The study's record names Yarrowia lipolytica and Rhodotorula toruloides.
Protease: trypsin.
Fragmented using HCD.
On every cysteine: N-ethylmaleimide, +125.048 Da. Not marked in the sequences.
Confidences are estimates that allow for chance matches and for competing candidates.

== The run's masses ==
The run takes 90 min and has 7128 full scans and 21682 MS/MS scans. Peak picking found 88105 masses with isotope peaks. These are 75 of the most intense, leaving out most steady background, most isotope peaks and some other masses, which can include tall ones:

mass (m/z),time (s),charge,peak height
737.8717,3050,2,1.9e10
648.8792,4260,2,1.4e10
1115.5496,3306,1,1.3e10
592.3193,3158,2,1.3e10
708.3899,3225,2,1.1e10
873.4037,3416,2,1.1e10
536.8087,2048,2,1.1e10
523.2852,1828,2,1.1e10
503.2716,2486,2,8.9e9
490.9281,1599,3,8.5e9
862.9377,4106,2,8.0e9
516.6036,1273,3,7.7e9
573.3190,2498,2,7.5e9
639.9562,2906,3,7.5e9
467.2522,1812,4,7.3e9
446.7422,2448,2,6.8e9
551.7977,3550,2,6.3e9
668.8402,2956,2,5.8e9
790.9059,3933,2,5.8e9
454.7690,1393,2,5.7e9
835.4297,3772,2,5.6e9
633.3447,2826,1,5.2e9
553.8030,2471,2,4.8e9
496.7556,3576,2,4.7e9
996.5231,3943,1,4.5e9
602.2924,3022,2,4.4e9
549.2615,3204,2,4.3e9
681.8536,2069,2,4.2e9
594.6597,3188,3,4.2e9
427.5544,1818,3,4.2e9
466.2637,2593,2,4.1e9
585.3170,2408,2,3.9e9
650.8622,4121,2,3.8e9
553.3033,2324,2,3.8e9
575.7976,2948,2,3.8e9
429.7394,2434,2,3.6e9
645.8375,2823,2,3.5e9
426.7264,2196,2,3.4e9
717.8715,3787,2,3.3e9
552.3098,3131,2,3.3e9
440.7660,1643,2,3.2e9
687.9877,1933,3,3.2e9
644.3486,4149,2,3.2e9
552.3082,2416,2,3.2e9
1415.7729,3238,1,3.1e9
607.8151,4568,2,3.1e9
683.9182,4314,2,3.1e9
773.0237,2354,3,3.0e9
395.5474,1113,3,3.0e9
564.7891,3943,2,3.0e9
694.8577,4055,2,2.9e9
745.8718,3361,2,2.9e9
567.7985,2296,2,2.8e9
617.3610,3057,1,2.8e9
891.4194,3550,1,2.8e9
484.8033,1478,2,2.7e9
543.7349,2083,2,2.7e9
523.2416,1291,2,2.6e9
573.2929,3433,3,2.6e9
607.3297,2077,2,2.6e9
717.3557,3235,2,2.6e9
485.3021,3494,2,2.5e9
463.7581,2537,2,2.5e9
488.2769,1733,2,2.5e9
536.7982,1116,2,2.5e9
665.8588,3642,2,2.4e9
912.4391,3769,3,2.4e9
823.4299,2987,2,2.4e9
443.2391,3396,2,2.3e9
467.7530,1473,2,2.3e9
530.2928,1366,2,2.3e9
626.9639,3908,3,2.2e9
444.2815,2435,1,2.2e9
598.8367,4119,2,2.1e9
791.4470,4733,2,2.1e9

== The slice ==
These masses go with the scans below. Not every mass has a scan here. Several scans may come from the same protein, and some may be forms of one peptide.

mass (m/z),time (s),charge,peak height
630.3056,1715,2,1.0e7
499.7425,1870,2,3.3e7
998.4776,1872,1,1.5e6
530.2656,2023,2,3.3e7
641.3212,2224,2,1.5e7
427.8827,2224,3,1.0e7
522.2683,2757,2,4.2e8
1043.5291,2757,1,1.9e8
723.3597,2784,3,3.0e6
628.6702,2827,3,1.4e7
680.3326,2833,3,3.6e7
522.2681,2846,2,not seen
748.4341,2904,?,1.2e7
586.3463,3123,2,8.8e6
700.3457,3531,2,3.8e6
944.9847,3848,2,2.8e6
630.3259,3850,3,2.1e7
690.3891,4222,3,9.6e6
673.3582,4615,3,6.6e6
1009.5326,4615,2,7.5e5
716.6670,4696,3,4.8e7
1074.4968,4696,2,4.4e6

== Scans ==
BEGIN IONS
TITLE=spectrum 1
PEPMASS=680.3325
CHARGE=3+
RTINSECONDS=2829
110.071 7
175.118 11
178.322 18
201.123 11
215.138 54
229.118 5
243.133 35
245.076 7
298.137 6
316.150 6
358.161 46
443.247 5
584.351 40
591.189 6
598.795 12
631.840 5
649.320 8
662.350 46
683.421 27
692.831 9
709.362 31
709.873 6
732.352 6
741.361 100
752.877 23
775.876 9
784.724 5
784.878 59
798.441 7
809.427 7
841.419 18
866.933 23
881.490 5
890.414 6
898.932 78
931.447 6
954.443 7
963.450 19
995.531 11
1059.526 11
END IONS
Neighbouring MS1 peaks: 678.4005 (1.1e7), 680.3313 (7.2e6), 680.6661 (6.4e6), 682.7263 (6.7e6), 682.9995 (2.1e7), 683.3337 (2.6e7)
Interpretation: LEDLSPSTHNM[Oxidation]DVPNVVR
Probability: 0.99
Protein: Eukaryotic translation initiation factor 5A (AAT19DRAFT_10527, A0A2S9ZZ14)
Peak assignments:
175.118 → y1
584.351 → y5
683.421 → y6
798.441 → y7
1059.526 → y9
598.795 → y10²⁺
649.320 → y11²⁺
692.831 → y12²⁺
741.361 → y13²⁺
784.878 → y14²⁺
841.419 → y15²⁺
898.932 → y16²⁺
963.450 → y17²⁺
243.133 → b2
358.161 → b3
995.531 → y9-CH4SO
709.362 → y13-CH4SO²⁺
732.352 → y13-H2O²⁺
752.877 → y14-CH4SO²⁺
775.876 → y14-H2O²⁺
866.933 → y16-CH4SO²⁺
890.414 → y16-NH3²⁺
954.443 → y17-H2O²⁺
215.138 → a2
201.123 → internal LS
229.118 → internal DL
245.076 → internal ED
298.137 → internal DLS-H2O
316.150 → internal DLS
110.071 → immonium H

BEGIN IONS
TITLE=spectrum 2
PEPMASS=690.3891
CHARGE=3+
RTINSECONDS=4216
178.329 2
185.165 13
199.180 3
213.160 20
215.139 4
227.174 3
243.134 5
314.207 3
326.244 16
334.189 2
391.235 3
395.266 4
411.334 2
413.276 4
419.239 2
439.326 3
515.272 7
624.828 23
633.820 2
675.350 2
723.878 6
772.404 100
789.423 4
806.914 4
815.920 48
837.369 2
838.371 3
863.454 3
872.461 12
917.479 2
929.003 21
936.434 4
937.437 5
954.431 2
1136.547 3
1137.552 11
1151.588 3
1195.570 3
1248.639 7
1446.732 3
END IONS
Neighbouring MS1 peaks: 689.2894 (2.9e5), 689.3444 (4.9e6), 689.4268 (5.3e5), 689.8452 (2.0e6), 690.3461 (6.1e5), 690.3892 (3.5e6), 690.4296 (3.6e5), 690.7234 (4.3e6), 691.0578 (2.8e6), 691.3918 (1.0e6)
Interpretation: IVLLSPPTPPHGAPSSVPFR
Probability: 0.99
Protein: BY PROTMAP: gi|472585678|gb|EMS23229.1| GDP-fucose protein O-fucosyltransferase family protein [Rhodosporidium toruloides NP11] gi|647400635|emb|CDR46295.1| RHTO0S12e02520g1_1 [Rhodosporidium torul... (FGENESH: predicted gene_14.161, A0A0K3CQJ8)
Peak assignments:
419.239 → y3
789.423 → y7
917.479 → y9
1151.588 → y11
1248.639 → y12
624.828 → y12²⁺
675.350 → y13²⁺
1446.732 → y14
723.878 → y14²⁺
772.404 → y15²⁺
815.920 → y16²⁺
872.461 → y17²⁺
929.003 → y18²⁺
213.160 → b2
326.244 → b3
439.326 → b4
806.914 → y16-H2O²⁺
863.454 → y17-H2O²⁺
185.165 → a2
411.334 → a4
199.180 → internal LL-CO
227.174 → internal LL
314.207 → internal LLS
413.276 → internal VLLS

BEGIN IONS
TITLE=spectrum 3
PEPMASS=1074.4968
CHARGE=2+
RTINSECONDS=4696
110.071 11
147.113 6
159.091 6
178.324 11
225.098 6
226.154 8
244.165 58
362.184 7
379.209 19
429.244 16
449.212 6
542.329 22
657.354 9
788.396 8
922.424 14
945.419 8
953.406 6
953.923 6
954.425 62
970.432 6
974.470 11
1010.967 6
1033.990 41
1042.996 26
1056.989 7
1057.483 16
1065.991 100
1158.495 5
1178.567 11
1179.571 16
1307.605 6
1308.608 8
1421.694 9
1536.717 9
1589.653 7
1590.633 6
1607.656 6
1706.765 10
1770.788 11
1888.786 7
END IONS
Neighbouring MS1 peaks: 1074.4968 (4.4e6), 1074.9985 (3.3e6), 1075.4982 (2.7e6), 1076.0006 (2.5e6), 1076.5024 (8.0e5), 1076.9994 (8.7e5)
Interpretation: QLHSM[Oxidation]DLEGFWMDIGQPK
Probability: 0.99
Protein: mannose-1-phosphate guanylyltransferase (FGENESH: predicted gene_6.417, A0A061AYE4)
Peak assignments:
147.113 → y1
244.165 → y2
429.244 → y4
542.329 → y5
657.354 → y6
788.396 → y7
974.470 → y8
1178.567 → y10
1307.605 → y11
953.923 → y16²⁺
379.209 → b3
970.432 → b8
226.154 → y2-H2O
945.419 → y16-NH3²⁺
362.184 → b3-NH3
449.212 → b4-NH3
953.406 → b8-NH3
1065.991 → p-NH3²⁺
225.098 → internal HS
110.071 → immonium H
159.091 → immonium W
1179.571 → y10 13C
1308.608 → y11 13C

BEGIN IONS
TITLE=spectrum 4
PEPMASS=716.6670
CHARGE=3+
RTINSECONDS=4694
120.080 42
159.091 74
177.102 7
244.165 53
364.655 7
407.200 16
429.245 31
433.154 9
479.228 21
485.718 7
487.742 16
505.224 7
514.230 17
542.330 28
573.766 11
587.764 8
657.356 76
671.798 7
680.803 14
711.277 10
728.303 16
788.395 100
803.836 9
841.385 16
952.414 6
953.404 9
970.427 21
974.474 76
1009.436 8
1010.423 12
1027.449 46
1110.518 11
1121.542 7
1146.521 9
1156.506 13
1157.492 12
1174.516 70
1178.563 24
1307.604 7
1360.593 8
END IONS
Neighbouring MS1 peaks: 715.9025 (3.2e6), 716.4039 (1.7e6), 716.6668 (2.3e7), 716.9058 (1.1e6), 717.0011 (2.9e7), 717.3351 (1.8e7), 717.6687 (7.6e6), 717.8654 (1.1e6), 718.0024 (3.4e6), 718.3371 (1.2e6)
Same neutral mass as scan 3, at another charge and at about the same time. The peaks in common include that scan's y2, y4, y5, y6, y7, y8, y10 and y11.
Interpretation: QLHSM[Oxidation]DLEGFWMDIGQPK
Probability: 0.99
Protein: mannose-1-phosphate guanylyltransferase (FGENESH: predicted gene_6.417, A0A061AYE4)
Peak assignments:
244.165 → y2
429.245 → y4
542.330 → y5
657.356 → y6
788.395 → y7
974.474 → y8
487.742 → y8²⁺
1121.542 → y9
1178.563 → y10
1307.604 → y11
728.303 → b6
364.655 → b6²⁺
841.385 → b7
970.427 → b8
485.718 → b8²⁺
1027.449 → b9
514.230 → b9²⁺
1174.516 → b10
587.764 → b10²⁺
1360.593 → b11
680.803 → b11²⁺
803.836 → b13²⁺
479.228 → y8-NH3²⁺
711.277 → b6-NH3
952.414 → b8-H2O
953.404 → b8-NH3
1009.436 → b9-H2O
1010.423 → b9-NH3
505.224 → b9-H2O²⁺
1110.518 → b10-CH4SO
1156.506 → b10-H2O
1157.492 → b10-NH3
671.798 → b11-H2O²⁺
1146.521 → a10
433.154 → internal WMD
120.080 → immonium F
159.091 → immonium W

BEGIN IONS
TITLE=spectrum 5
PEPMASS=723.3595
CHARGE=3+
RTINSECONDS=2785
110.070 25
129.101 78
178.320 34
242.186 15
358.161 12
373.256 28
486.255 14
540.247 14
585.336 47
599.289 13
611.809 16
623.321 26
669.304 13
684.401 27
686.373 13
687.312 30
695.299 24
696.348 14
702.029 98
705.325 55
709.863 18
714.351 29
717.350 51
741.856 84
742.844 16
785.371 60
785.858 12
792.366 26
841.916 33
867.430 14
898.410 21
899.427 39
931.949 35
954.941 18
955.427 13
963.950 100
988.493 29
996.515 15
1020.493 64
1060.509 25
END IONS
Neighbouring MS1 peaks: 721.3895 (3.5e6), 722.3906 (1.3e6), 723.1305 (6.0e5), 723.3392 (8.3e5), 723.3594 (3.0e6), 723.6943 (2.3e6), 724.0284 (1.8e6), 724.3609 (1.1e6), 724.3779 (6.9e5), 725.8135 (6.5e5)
Interpretation: KLEDLSPSTHNM[Oxidation]DVPN[Deamidated]VVR
Probability: 0.98
Protein: Eukaryotic translation initiation factor 5A (AAT19DRAFT_10527, A0A2S9ZZ14)
Peak assignments:
373.256 → y3
585.336 → y5
684.401 → y6
1060.509 → y9
599.289 → y10²⁺
741.856 → y13²⁺
785.371 → y14²⁺
841.916 → y15²⁺
899.427 → y16²⁺
963.950 → y17²⁺
1020.493 → y18²⁺
242.186 → b2
486.255 → b4
686.373 → b6
611.809 → b11²⁺
742.844 → b13²⁺
792.366 → b14²⁺
898.410 → b16²⁺
996.515 → y9-CH4SO
867.430 → y16-CH4SO²⁺
931.949 → y17-CH4SO²⁺
954.941 → y17-H2O²⁺
955.427 → y17-NH3²⁺
988.493 → y18-CH4SO²⁺
702.029 → p-CH4SO³⁺
717.350 → p-H2O³⁺
358.161 → internal LED
110.070 → immonium H

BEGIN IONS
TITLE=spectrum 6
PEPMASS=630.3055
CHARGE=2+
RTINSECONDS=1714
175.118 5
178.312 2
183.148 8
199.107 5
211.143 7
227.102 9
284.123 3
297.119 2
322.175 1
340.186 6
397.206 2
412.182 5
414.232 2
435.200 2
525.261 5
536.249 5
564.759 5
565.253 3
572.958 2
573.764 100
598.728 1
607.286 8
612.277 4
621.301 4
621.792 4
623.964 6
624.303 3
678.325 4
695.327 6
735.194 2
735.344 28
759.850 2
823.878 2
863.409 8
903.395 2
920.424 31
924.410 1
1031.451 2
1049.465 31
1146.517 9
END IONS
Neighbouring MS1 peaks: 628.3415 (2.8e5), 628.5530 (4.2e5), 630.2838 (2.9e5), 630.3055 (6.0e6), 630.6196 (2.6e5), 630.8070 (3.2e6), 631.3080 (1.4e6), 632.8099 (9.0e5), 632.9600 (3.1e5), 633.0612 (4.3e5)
Interpretation: LPEGQGAATMER
Probability: 0.99
Protein: BY PROTMAP: gi|472585678|gb|EMS23229.1| GDP-fucose protein O-fucosyltransferase family protein [Rhodosporidium toruloides NP11] gi|647400635|emb|CDR46295.1| RHTO0S12e02520g1_1 [Rhodosporidium torul... (FGENESH: predicted gene_14.161, A0A0K3CQJ8)
Peak assignments:
175.118 → y1
435.200 → y3
536.249 → y4
607.286 → y5
678.325 → y6
735.344 → y7
863.409 → y8
920.424 → y9
1049.465 → y10
1146.517 → y11
573.764 → y11²⁺
211.143 → b2
340.186 → b3
397.206 → b4
525.261 → b5
903.395 → y9-NH3
1031.451 → y10-H2O
564.759 → y11-H2O²⁺
322.175 → b3-H2O
183.148 → a2
621.301 → p-H2O²⁺
621.792 → p-NH3²⁺
199.107 → internal PE-CO
227.102 → internal PE
284.123 → internal PEG
412.182 → internal PEGQ

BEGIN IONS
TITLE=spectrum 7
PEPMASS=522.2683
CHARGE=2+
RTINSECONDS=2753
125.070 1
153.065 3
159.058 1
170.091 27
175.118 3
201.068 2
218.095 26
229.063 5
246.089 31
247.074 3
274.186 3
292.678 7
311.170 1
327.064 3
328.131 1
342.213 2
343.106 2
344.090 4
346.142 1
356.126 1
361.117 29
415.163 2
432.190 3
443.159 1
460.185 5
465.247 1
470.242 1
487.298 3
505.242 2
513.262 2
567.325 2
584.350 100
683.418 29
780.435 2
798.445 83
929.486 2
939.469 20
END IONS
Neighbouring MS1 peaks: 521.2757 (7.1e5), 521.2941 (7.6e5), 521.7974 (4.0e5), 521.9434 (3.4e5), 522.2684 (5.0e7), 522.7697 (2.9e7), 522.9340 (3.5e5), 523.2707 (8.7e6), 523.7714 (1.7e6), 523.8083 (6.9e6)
Compared with scan 1, the neutral mass is about 995.45 Da lighter. Shared peaks include that scan's y1, y5, y6 and y7.
Interpretation: NMDVPNVVR
Probability: 0.99
Protein: Eukaryotic translation initiation factor 5A (AAT19DRAFT_10527, A0A2S9ZZ14)
Peak assignments:
175.118 → y1
274.186 → y2
487.298 → y4
584.350 → y5
292.678 → y5²⁺
683.418 → y6
342.213 → y6²⁺
798.445 → y7
929.486 → y8
465.247 → y8²⁺
246.089 → b2
361.117 → b3
460.185 → b4
567.325 → y5-NH3
780.435 → y7-H2O
229.063 → b2-NH3
343.106 → b3-H2O
344.090 → b3-NH3
443.159 → b4-NH3
218.095 → a2
432.190 → a4
513.262 → p-H2O²⁺
247.074 → internal MD
311.170 → internal VPN
346.142 → internal MDV

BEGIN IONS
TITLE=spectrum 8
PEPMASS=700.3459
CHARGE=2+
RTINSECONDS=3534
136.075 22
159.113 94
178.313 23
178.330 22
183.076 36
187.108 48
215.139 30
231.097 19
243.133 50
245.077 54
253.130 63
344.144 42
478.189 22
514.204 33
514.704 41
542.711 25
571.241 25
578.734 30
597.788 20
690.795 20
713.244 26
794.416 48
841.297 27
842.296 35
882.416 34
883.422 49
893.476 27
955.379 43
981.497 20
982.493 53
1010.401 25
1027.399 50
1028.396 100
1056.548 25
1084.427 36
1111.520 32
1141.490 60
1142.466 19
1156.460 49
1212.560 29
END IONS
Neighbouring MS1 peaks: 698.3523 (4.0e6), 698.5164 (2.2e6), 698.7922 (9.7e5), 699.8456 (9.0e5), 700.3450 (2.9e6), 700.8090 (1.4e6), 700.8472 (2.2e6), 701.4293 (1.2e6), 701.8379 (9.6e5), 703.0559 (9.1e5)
Interpretation: DEVYVNGASVLPH
Probability: 0.90
Protein: mannose-1-phosphate guanylyltransferase (FGENESH: predicted gene_6.417, A0A061AYE4)
Peak assignments:
253.130 → y2
794.416 → y8
893.476 → y9
1056.548 → y10
245.077 → b2
344.144 → b3
136.075 → immonium Y

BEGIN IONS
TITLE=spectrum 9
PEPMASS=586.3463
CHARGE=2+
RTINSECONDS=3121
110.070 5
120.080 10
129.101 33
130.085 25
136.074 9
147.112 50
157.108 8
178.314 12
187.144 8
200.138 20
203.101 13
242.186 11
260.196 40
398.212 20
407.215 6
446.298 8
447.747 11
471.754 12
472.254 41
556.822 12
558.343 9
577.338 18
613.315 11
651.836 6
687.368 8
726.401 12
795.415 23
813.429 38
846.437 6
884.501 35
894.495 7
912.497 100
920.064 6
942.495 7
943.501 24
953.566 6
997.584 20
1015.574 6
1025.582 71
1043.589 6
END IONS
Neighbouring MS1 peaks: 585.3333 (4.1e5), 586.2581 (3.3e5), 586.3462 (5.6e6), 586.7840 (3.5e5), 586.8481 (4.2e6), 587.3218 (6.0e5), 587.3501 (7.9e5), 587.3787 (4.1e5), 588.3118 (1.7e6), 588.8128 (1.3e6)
Interpretation: RPEVMISVLK
Probability: 0.99
Protein: mannose-1-phosphate guanylyltransferase (FGENESH: predicted gene_6.417, A0A061AYE4)
Peak assignments:
147.112 → y1
260.196 → y2
446.298 → y4
1015.574 → y9
613.315 → b5
726.401 → b6
813.429 → b7
407.215 → b7²⁺
912.497 → b8
1025.582 → b9
129.101 → y1-H2O
130.085 → y1-NH3
242.186 → y2-H2O
997.584 → y9-H2O
795.415 → b7-H2O
398.212 → b7-H2O²⁺
894.495 → b8-H2O
447.747 → b8-H2O²⁺
884.501 → a8
577.338 → p-H2O²⁺

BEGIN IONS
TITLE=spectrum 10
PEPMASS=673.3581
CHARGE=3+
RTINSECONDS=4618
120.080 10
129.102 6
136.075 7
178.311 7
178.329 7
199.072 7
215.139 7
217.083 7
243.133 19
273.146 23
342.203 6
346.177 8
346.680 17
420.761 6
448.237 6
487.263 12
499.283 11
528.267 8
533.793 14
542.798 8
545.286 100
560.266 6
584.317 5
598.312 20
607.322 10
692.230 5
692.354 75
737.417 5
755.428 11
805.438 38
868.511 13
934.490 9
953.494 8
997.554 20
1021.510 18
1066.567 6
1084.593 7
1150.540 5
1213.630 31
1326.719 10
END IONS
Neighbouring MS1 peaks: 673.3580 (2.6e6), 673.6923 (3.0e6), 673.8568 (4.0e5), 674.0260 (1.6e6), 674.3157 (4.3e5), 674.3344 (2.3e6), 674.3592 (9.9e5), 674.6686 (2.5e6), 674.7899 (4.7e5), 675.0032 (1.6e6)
Interpretation: IEVKPTSIESEIFPAMAR
Probability: 0.99
Protein: mannose-1-phosphate guanylyltransferase (FGENESH: predicted gene_6.417, A0A061AYE4)
Peak assignments:
448.237 → y4
545.286 → y5
273.146 → y5²⁺
692.354 → y6
346.680 → y6²⁺
805.438 → y7
934.490 → y8
1021.510 → y9
1150.540 → y10
243.133 → b2
342.203 → b3
755.428 → b7
868.511 → b8
997.554 → b9
499.283 → b9²⁺
1084.593 → b10
542.798 → b10²⁺
1213.630 → b11
607.322 → b11²⁺
1326.719 → b12
528.267 → y5-NH3
737.417 → b7-H2O
1066.567 → b10-H2O
533.793 → b10-H2O²⁺
598.312 → b11-H2O²⁺
215.139 → a2
199.072 → internal ES-H2O
217.083 → internal ES
120.080 → immonium F

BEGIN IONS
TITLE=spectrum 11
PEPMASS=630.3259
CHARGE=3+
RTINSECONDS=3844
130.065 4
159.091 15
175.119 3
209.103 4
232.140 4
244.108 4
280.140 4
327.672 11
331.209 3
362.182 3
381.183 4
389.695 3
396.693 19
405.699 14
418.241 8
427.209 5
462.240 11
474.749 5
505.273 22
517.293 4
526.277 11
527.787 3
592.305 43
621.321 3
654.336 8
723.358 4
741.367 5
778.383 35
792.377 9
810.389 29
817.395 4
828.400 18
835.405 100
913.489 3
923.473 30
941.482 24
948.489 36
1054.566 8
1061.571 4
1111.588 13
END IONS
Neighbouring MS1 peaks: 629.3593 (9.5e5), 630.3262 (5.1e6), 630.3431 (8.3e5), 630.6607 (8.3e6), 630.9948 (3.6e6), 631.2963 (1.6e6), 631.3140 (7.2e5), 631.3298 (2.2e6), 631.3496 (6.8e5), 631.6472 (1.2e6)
Interpretation: AHAFVQSSIIGWSSSVGR
Probability: 0.99
Protein: mannose-1-phosphate guanylyltransferase (FGENESH: predicted gene_6.417, A0A061AYE4)
Peak assignments:
175.119 → y1
232.140 → y2
331.209 → y3
418.241 → y4
505.273 → y5
592.305 → y6
778.383 → y7
389.695 → y7²⁺
835.405 → y8
948.489 → y9
474.749 → y9²⁺
1061.571 → y10
209.103 → b2
280.140 → b3
427.209 → b4
526.277 → b5
654.336 → b6
327.672 → b6²⁺
741.367 → b7
828.400 → b8
941.482 → b9
1054.566 → b10
527.787 → b10²⁺
1111.588 → b11
381.183 → y7-NH3²⁺
817.395 → y8-H2O
723.358 → b7-H2O
362.182 → b7-H2O²⁺
810.389 → b8-H2O
405.699 → b8-H2O²⁺
923.473 → b9-H2O
462.240 → b9-H2O²⁺
913.489 → a9
244.108 → internal GW
159.091 → immonium W

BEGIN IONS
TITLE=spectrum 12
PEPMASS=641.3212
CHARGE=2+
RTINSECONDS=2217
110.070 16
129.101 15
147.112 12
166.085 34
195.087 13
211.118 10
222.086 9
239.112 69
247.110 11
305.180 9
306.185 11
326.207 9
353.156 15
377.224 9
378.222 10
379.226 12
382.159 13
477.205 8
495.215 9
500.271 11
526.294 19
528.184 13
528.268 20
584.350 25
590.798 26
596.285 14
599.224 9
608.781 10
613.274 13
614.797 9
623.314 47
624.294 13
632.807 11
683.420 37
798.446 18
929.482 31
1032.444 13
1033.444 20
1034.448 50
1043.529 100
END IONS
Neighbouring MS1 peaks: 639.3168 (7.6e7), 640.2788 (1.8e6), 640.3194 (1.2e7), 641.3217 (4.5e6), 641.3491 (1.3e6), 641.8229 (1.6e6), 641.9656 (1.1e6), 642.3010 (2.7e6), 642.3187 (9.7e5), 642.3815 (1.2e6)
Relative to scan 7, the neutral mass is about 238.11 Da heavier. Shared peaks include that scan's y5, y6, y7 and y8. Shifted by that mass: that scan's b3 to 599.224 (b5 here).
Interpretation: THNMDVPNVVR
Probability: 0.99
Protein: Eukaryotic translation initiation factor 5A (AAT19DRAFT_10527, A0A2S9ZZ14)
Peak assignments:
584.350 → y5
683.420 → y6
798.446 → y7
929.482 → y8
1043.529 → y9
590.798 → y10²⁺
239.112 → b2
353.156 → b3
599.224 → b5
211.118 → a2
632.807 → p-NH3²⁺
110.070 → immonium H

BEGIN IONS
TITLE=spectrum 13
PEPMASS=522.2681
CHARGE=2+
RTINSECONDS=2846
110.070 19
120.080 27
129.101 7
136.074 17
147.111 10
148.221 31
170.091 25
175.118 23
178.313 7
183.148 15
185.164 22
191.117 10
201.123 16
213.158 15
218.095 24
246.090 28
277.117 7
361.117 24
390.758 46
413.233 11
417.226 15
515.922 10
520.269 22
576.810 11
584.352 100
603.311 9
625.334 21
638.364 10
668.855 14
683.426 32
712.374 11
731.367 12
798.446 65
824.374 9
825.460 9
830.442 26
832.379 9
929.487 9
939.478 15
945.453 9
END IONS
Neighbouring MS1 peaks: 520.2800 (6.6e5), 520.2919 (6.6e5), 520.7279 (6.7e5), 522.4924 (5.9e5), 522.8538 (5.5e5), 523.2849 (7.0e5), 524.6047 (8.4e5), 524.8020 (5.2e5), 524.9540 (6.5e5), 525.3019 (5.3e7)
Same precursor as scan 7, but 2 min later. The peaks in common include that scan's b2, b3, y1, y5, y6, y7 and y8.
Interpretation: NMDVPNVVR
Probability: 0.99
Protein: Eukaryotic translation initiation factor 5A (AAT19DRAFT_10527, A0A2S9ZZ14)
Peak assignments:
175.118 → y1
584.352 → y5
683.426 → y6
798.446 → y7
929.487 → y8
246.090 → b2
361.117 → b3
218.095 → a2

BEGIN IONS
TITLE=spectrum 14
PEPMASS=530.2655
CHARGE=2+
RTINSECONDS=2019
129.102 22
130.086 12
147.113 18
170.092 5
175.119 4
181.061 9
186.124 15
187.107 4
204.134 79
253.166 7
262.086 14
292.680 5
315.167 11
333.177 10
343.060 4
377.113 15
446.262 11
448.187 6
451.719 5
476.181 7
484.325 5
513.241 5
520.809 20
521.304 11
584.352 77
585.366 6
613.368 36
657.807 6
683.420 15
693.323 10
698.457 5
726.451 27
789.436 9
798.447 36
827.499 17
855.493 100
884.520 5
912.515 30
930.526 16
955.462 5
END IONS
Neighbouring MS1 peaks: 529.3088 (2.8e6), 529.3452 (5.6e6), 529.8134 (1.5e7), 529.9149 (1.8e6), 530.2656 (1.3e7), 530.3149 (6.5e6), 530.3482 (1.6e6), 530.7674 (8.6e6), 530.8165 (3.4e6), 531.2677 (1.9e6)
Compared with scan 7, the neutral mass is about 15.99 Da heavier. The peaks in common include scan 7's y1, y5, y5²⁺, y6 and y7. Shifted by that mass: that scan's b2 to 262.086, b3 to 377.113, b4 to 476.181.
Interpretation: NM[Oxidation]DVPNVVR
Probability: 0.98
Protein: Eukaryotic translation initiation factor 5A (AAT19DRAFT_10527, A0A2S9ZZ14)
Peak assignments:
175.119 → y1
584.352 → y5
292.680 → y5²⁺
683.420 → y6
798.447 → y7
262.086 → b2
377.113 → b3
476.181 → b4
448.187 → a4

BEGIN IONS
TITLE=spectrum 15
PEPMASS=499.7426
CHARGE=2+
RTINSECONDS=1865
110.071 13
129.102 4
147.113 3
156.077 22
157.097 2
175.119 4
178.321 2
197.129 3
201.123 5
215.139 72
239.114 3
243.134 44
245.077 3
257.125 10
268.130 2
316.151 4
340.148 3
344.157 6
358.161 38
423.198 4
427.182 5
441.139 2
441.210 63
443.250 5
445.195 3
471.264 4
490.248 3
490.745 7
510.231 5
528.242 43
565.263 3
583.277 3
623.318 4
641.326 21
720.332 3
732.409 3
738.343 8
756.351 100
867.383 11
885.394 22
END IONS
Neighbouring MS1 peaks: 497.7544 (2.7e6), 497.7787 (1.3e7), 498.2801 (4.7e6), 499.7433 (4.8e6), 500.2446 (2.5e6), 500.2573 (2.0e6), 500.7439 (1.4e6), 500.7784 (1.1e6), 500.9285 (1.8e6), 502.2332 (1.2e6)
Interpretation: LEDLSPSTH
Probability: 0.99
Protein: Eukaryotic translation initiation factor 5A (AAT19DRAFT_10527, A0A2S9ZZ14)
Peak assignments:
156.077 → y1
257.125 → y2
344.157 → y3
441.210 → y4
528.242 → y5
641.326 → y6
756.351 → y7
885.394 → y8
243.134 → b2
358.161 → b3
239.114 → y2-H2O
423.198 → y4-H2O
510.231 → y5-H2O
623.318 → y6-H2O
738.343 → y7-H2O
867.383 → y8-H2O
340.148 → b3-H2O
215.139 → a2
201.123 → internal LS
245.077 → internal ED
316.151 → internal DLS
445.195 → internal EDLS
110.071 → immonium H

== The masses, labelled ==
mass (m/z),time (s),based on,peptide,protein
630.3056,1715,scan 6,LPEGQGAATMER,BY PROTMAP: gi|472585678|gb|EMS23229.1| GDP-fucose protein O-fucosyltransferase family protein [Rhodosporidium toruloides NP11] gi|647400635|emb|CDR46295.1| RHTO0S12e02520g1_1 [Rhodosporidium torul... (A0A0K3CQJ8)
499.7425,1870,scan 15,LEDLSPSTH,Eukaryotic translation initiation factor 5A (A0A2S9ZZ14)
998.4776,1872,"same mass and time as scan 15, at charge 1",LEDLSPSTH,Eukaryotic translation initiation factor 5A (A0A2S9ZZ14)
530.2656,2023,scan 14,NM[Oxidation]DVPNVVR,Eukaryotic translation initiation factor 5A (A0A2S9ZZ14)
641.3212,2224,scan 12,THNMDVPNVVR,Eukaryotic translation initiation factor 5A (A0A2S9ZZ14)
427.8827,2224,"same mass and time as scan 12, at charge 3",THNMDVPNVVR,Eukaryotic translation initiation factor 5A (A0A2S9ZZ14)
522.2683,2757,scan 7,NMDVPNVVR,Eukaryotic translation initiation factor 5A (A0A2S9ZZ14)
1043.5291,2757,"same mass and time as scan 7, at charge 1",NMDVPNVVR,Eukaryotic translation initiation factor 5A (A0A2S9ZZ14)
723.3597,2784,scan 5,KLEDLSPSTHNM[Oxidation]DVPN[Deamidated]VVR,Eukaryotic translation initiation factor 5A (A0A2S9ZZ14)
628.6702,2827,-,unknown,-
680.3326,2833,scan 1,LEDLSPSTHNM[Oxidation]DVPNVVR,Eukaryotic translation initiation factor 5A (A0A2S9ZZ14)
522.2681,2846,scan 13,NMDVPNVVR,Eukaryotic translation initiation factor 5A (A0A2S9ZZ14)
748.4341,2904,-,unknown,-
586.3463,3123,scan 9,RPEVMISVLK,mannose-1-phosphate guanylyltransferase (A0A061AYE4)
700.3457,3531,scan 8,DEVYVNGASVLPH,mannose-1-phosphate guanylyltransferase (A0A061AYE4)
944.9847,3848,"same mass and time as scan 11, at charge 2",AHAFVQSSIIGWSSSVGR,mannose-1-phosphate guanylyltransferase (A0A061AYE4)
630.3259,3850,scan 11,AHAFVQSSIIGWSSSVGR,mannose-1-phosphate guanylyltransferase (A0A061AYE4)
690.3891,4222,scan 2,IVLLSPPTPPHGAPSSVPFR,BY PROTMAP: gi|472585678|gb|EMS23229.1| GDP-fucose protein O-fucosyltransferase family protein [Rhodosporidium toruloides NP11] gi|647400635|emb|CDR46295.1| RHTO0S12e02520g1_1 [Rhodosporidium torul... (A0A0K3CQJ8)
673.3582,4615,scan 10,IEVKPTSIESEIFPAMAR,mannose-1-phosphate guanylyltransferase (A0A061AYE4)
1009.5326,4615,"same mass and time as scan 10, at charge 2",IEVKPTSIESEIFPAMAR,mannose-1-phosphate guanylyltransferase (A0A061AYE4)
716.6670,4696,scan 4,QLHSM[Oxidation]DLEGFWMDIGQPK,mannose-1-phosphate guanylyltransferase (A0A061AYE4)
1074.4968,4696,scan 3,QLHSM[Oxidation]DLEGFWMDIGQPK,mannose-1-phosphate guanylyltransferase (A0A061AYE4)

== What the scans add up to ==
- Scans 1, 5, 7, 12, 13, 14 and 15: 5 peptides of Eukaryotic translation initiation factor 5A (AAT19DRAFT_10527, A0A2S9ZZ14). These scans cover residues 72-90 of its 159 residues.
- Scans 2 and 6: 2 peptides of BY PROTMAP: gi|472585678|gb|EMS23229.1| GDP-fucose protein O-fucosyltransferase family protein [Rhodosporidium toruloides NP11] gi|647400635|emb|CDR46295.1| RHTO0S12e02520g1_1 [Rhodosporidium torul... (FGENESH: predicted gene_14.161, A0A0K3CQJ8). These scans cover residues 28-47 and 394-405 of its 675 residues.
- Scans 3, 4, 8, 9, 10 and 11: 5 peptides of mannose-1-phosphate guanylyltransferase (FGENESH: predicted gene_6.417, A0A061AYE4). These scans cover residues 60-69, 190-207, 210-227, 307-324 and 342-354 of its 368 residues.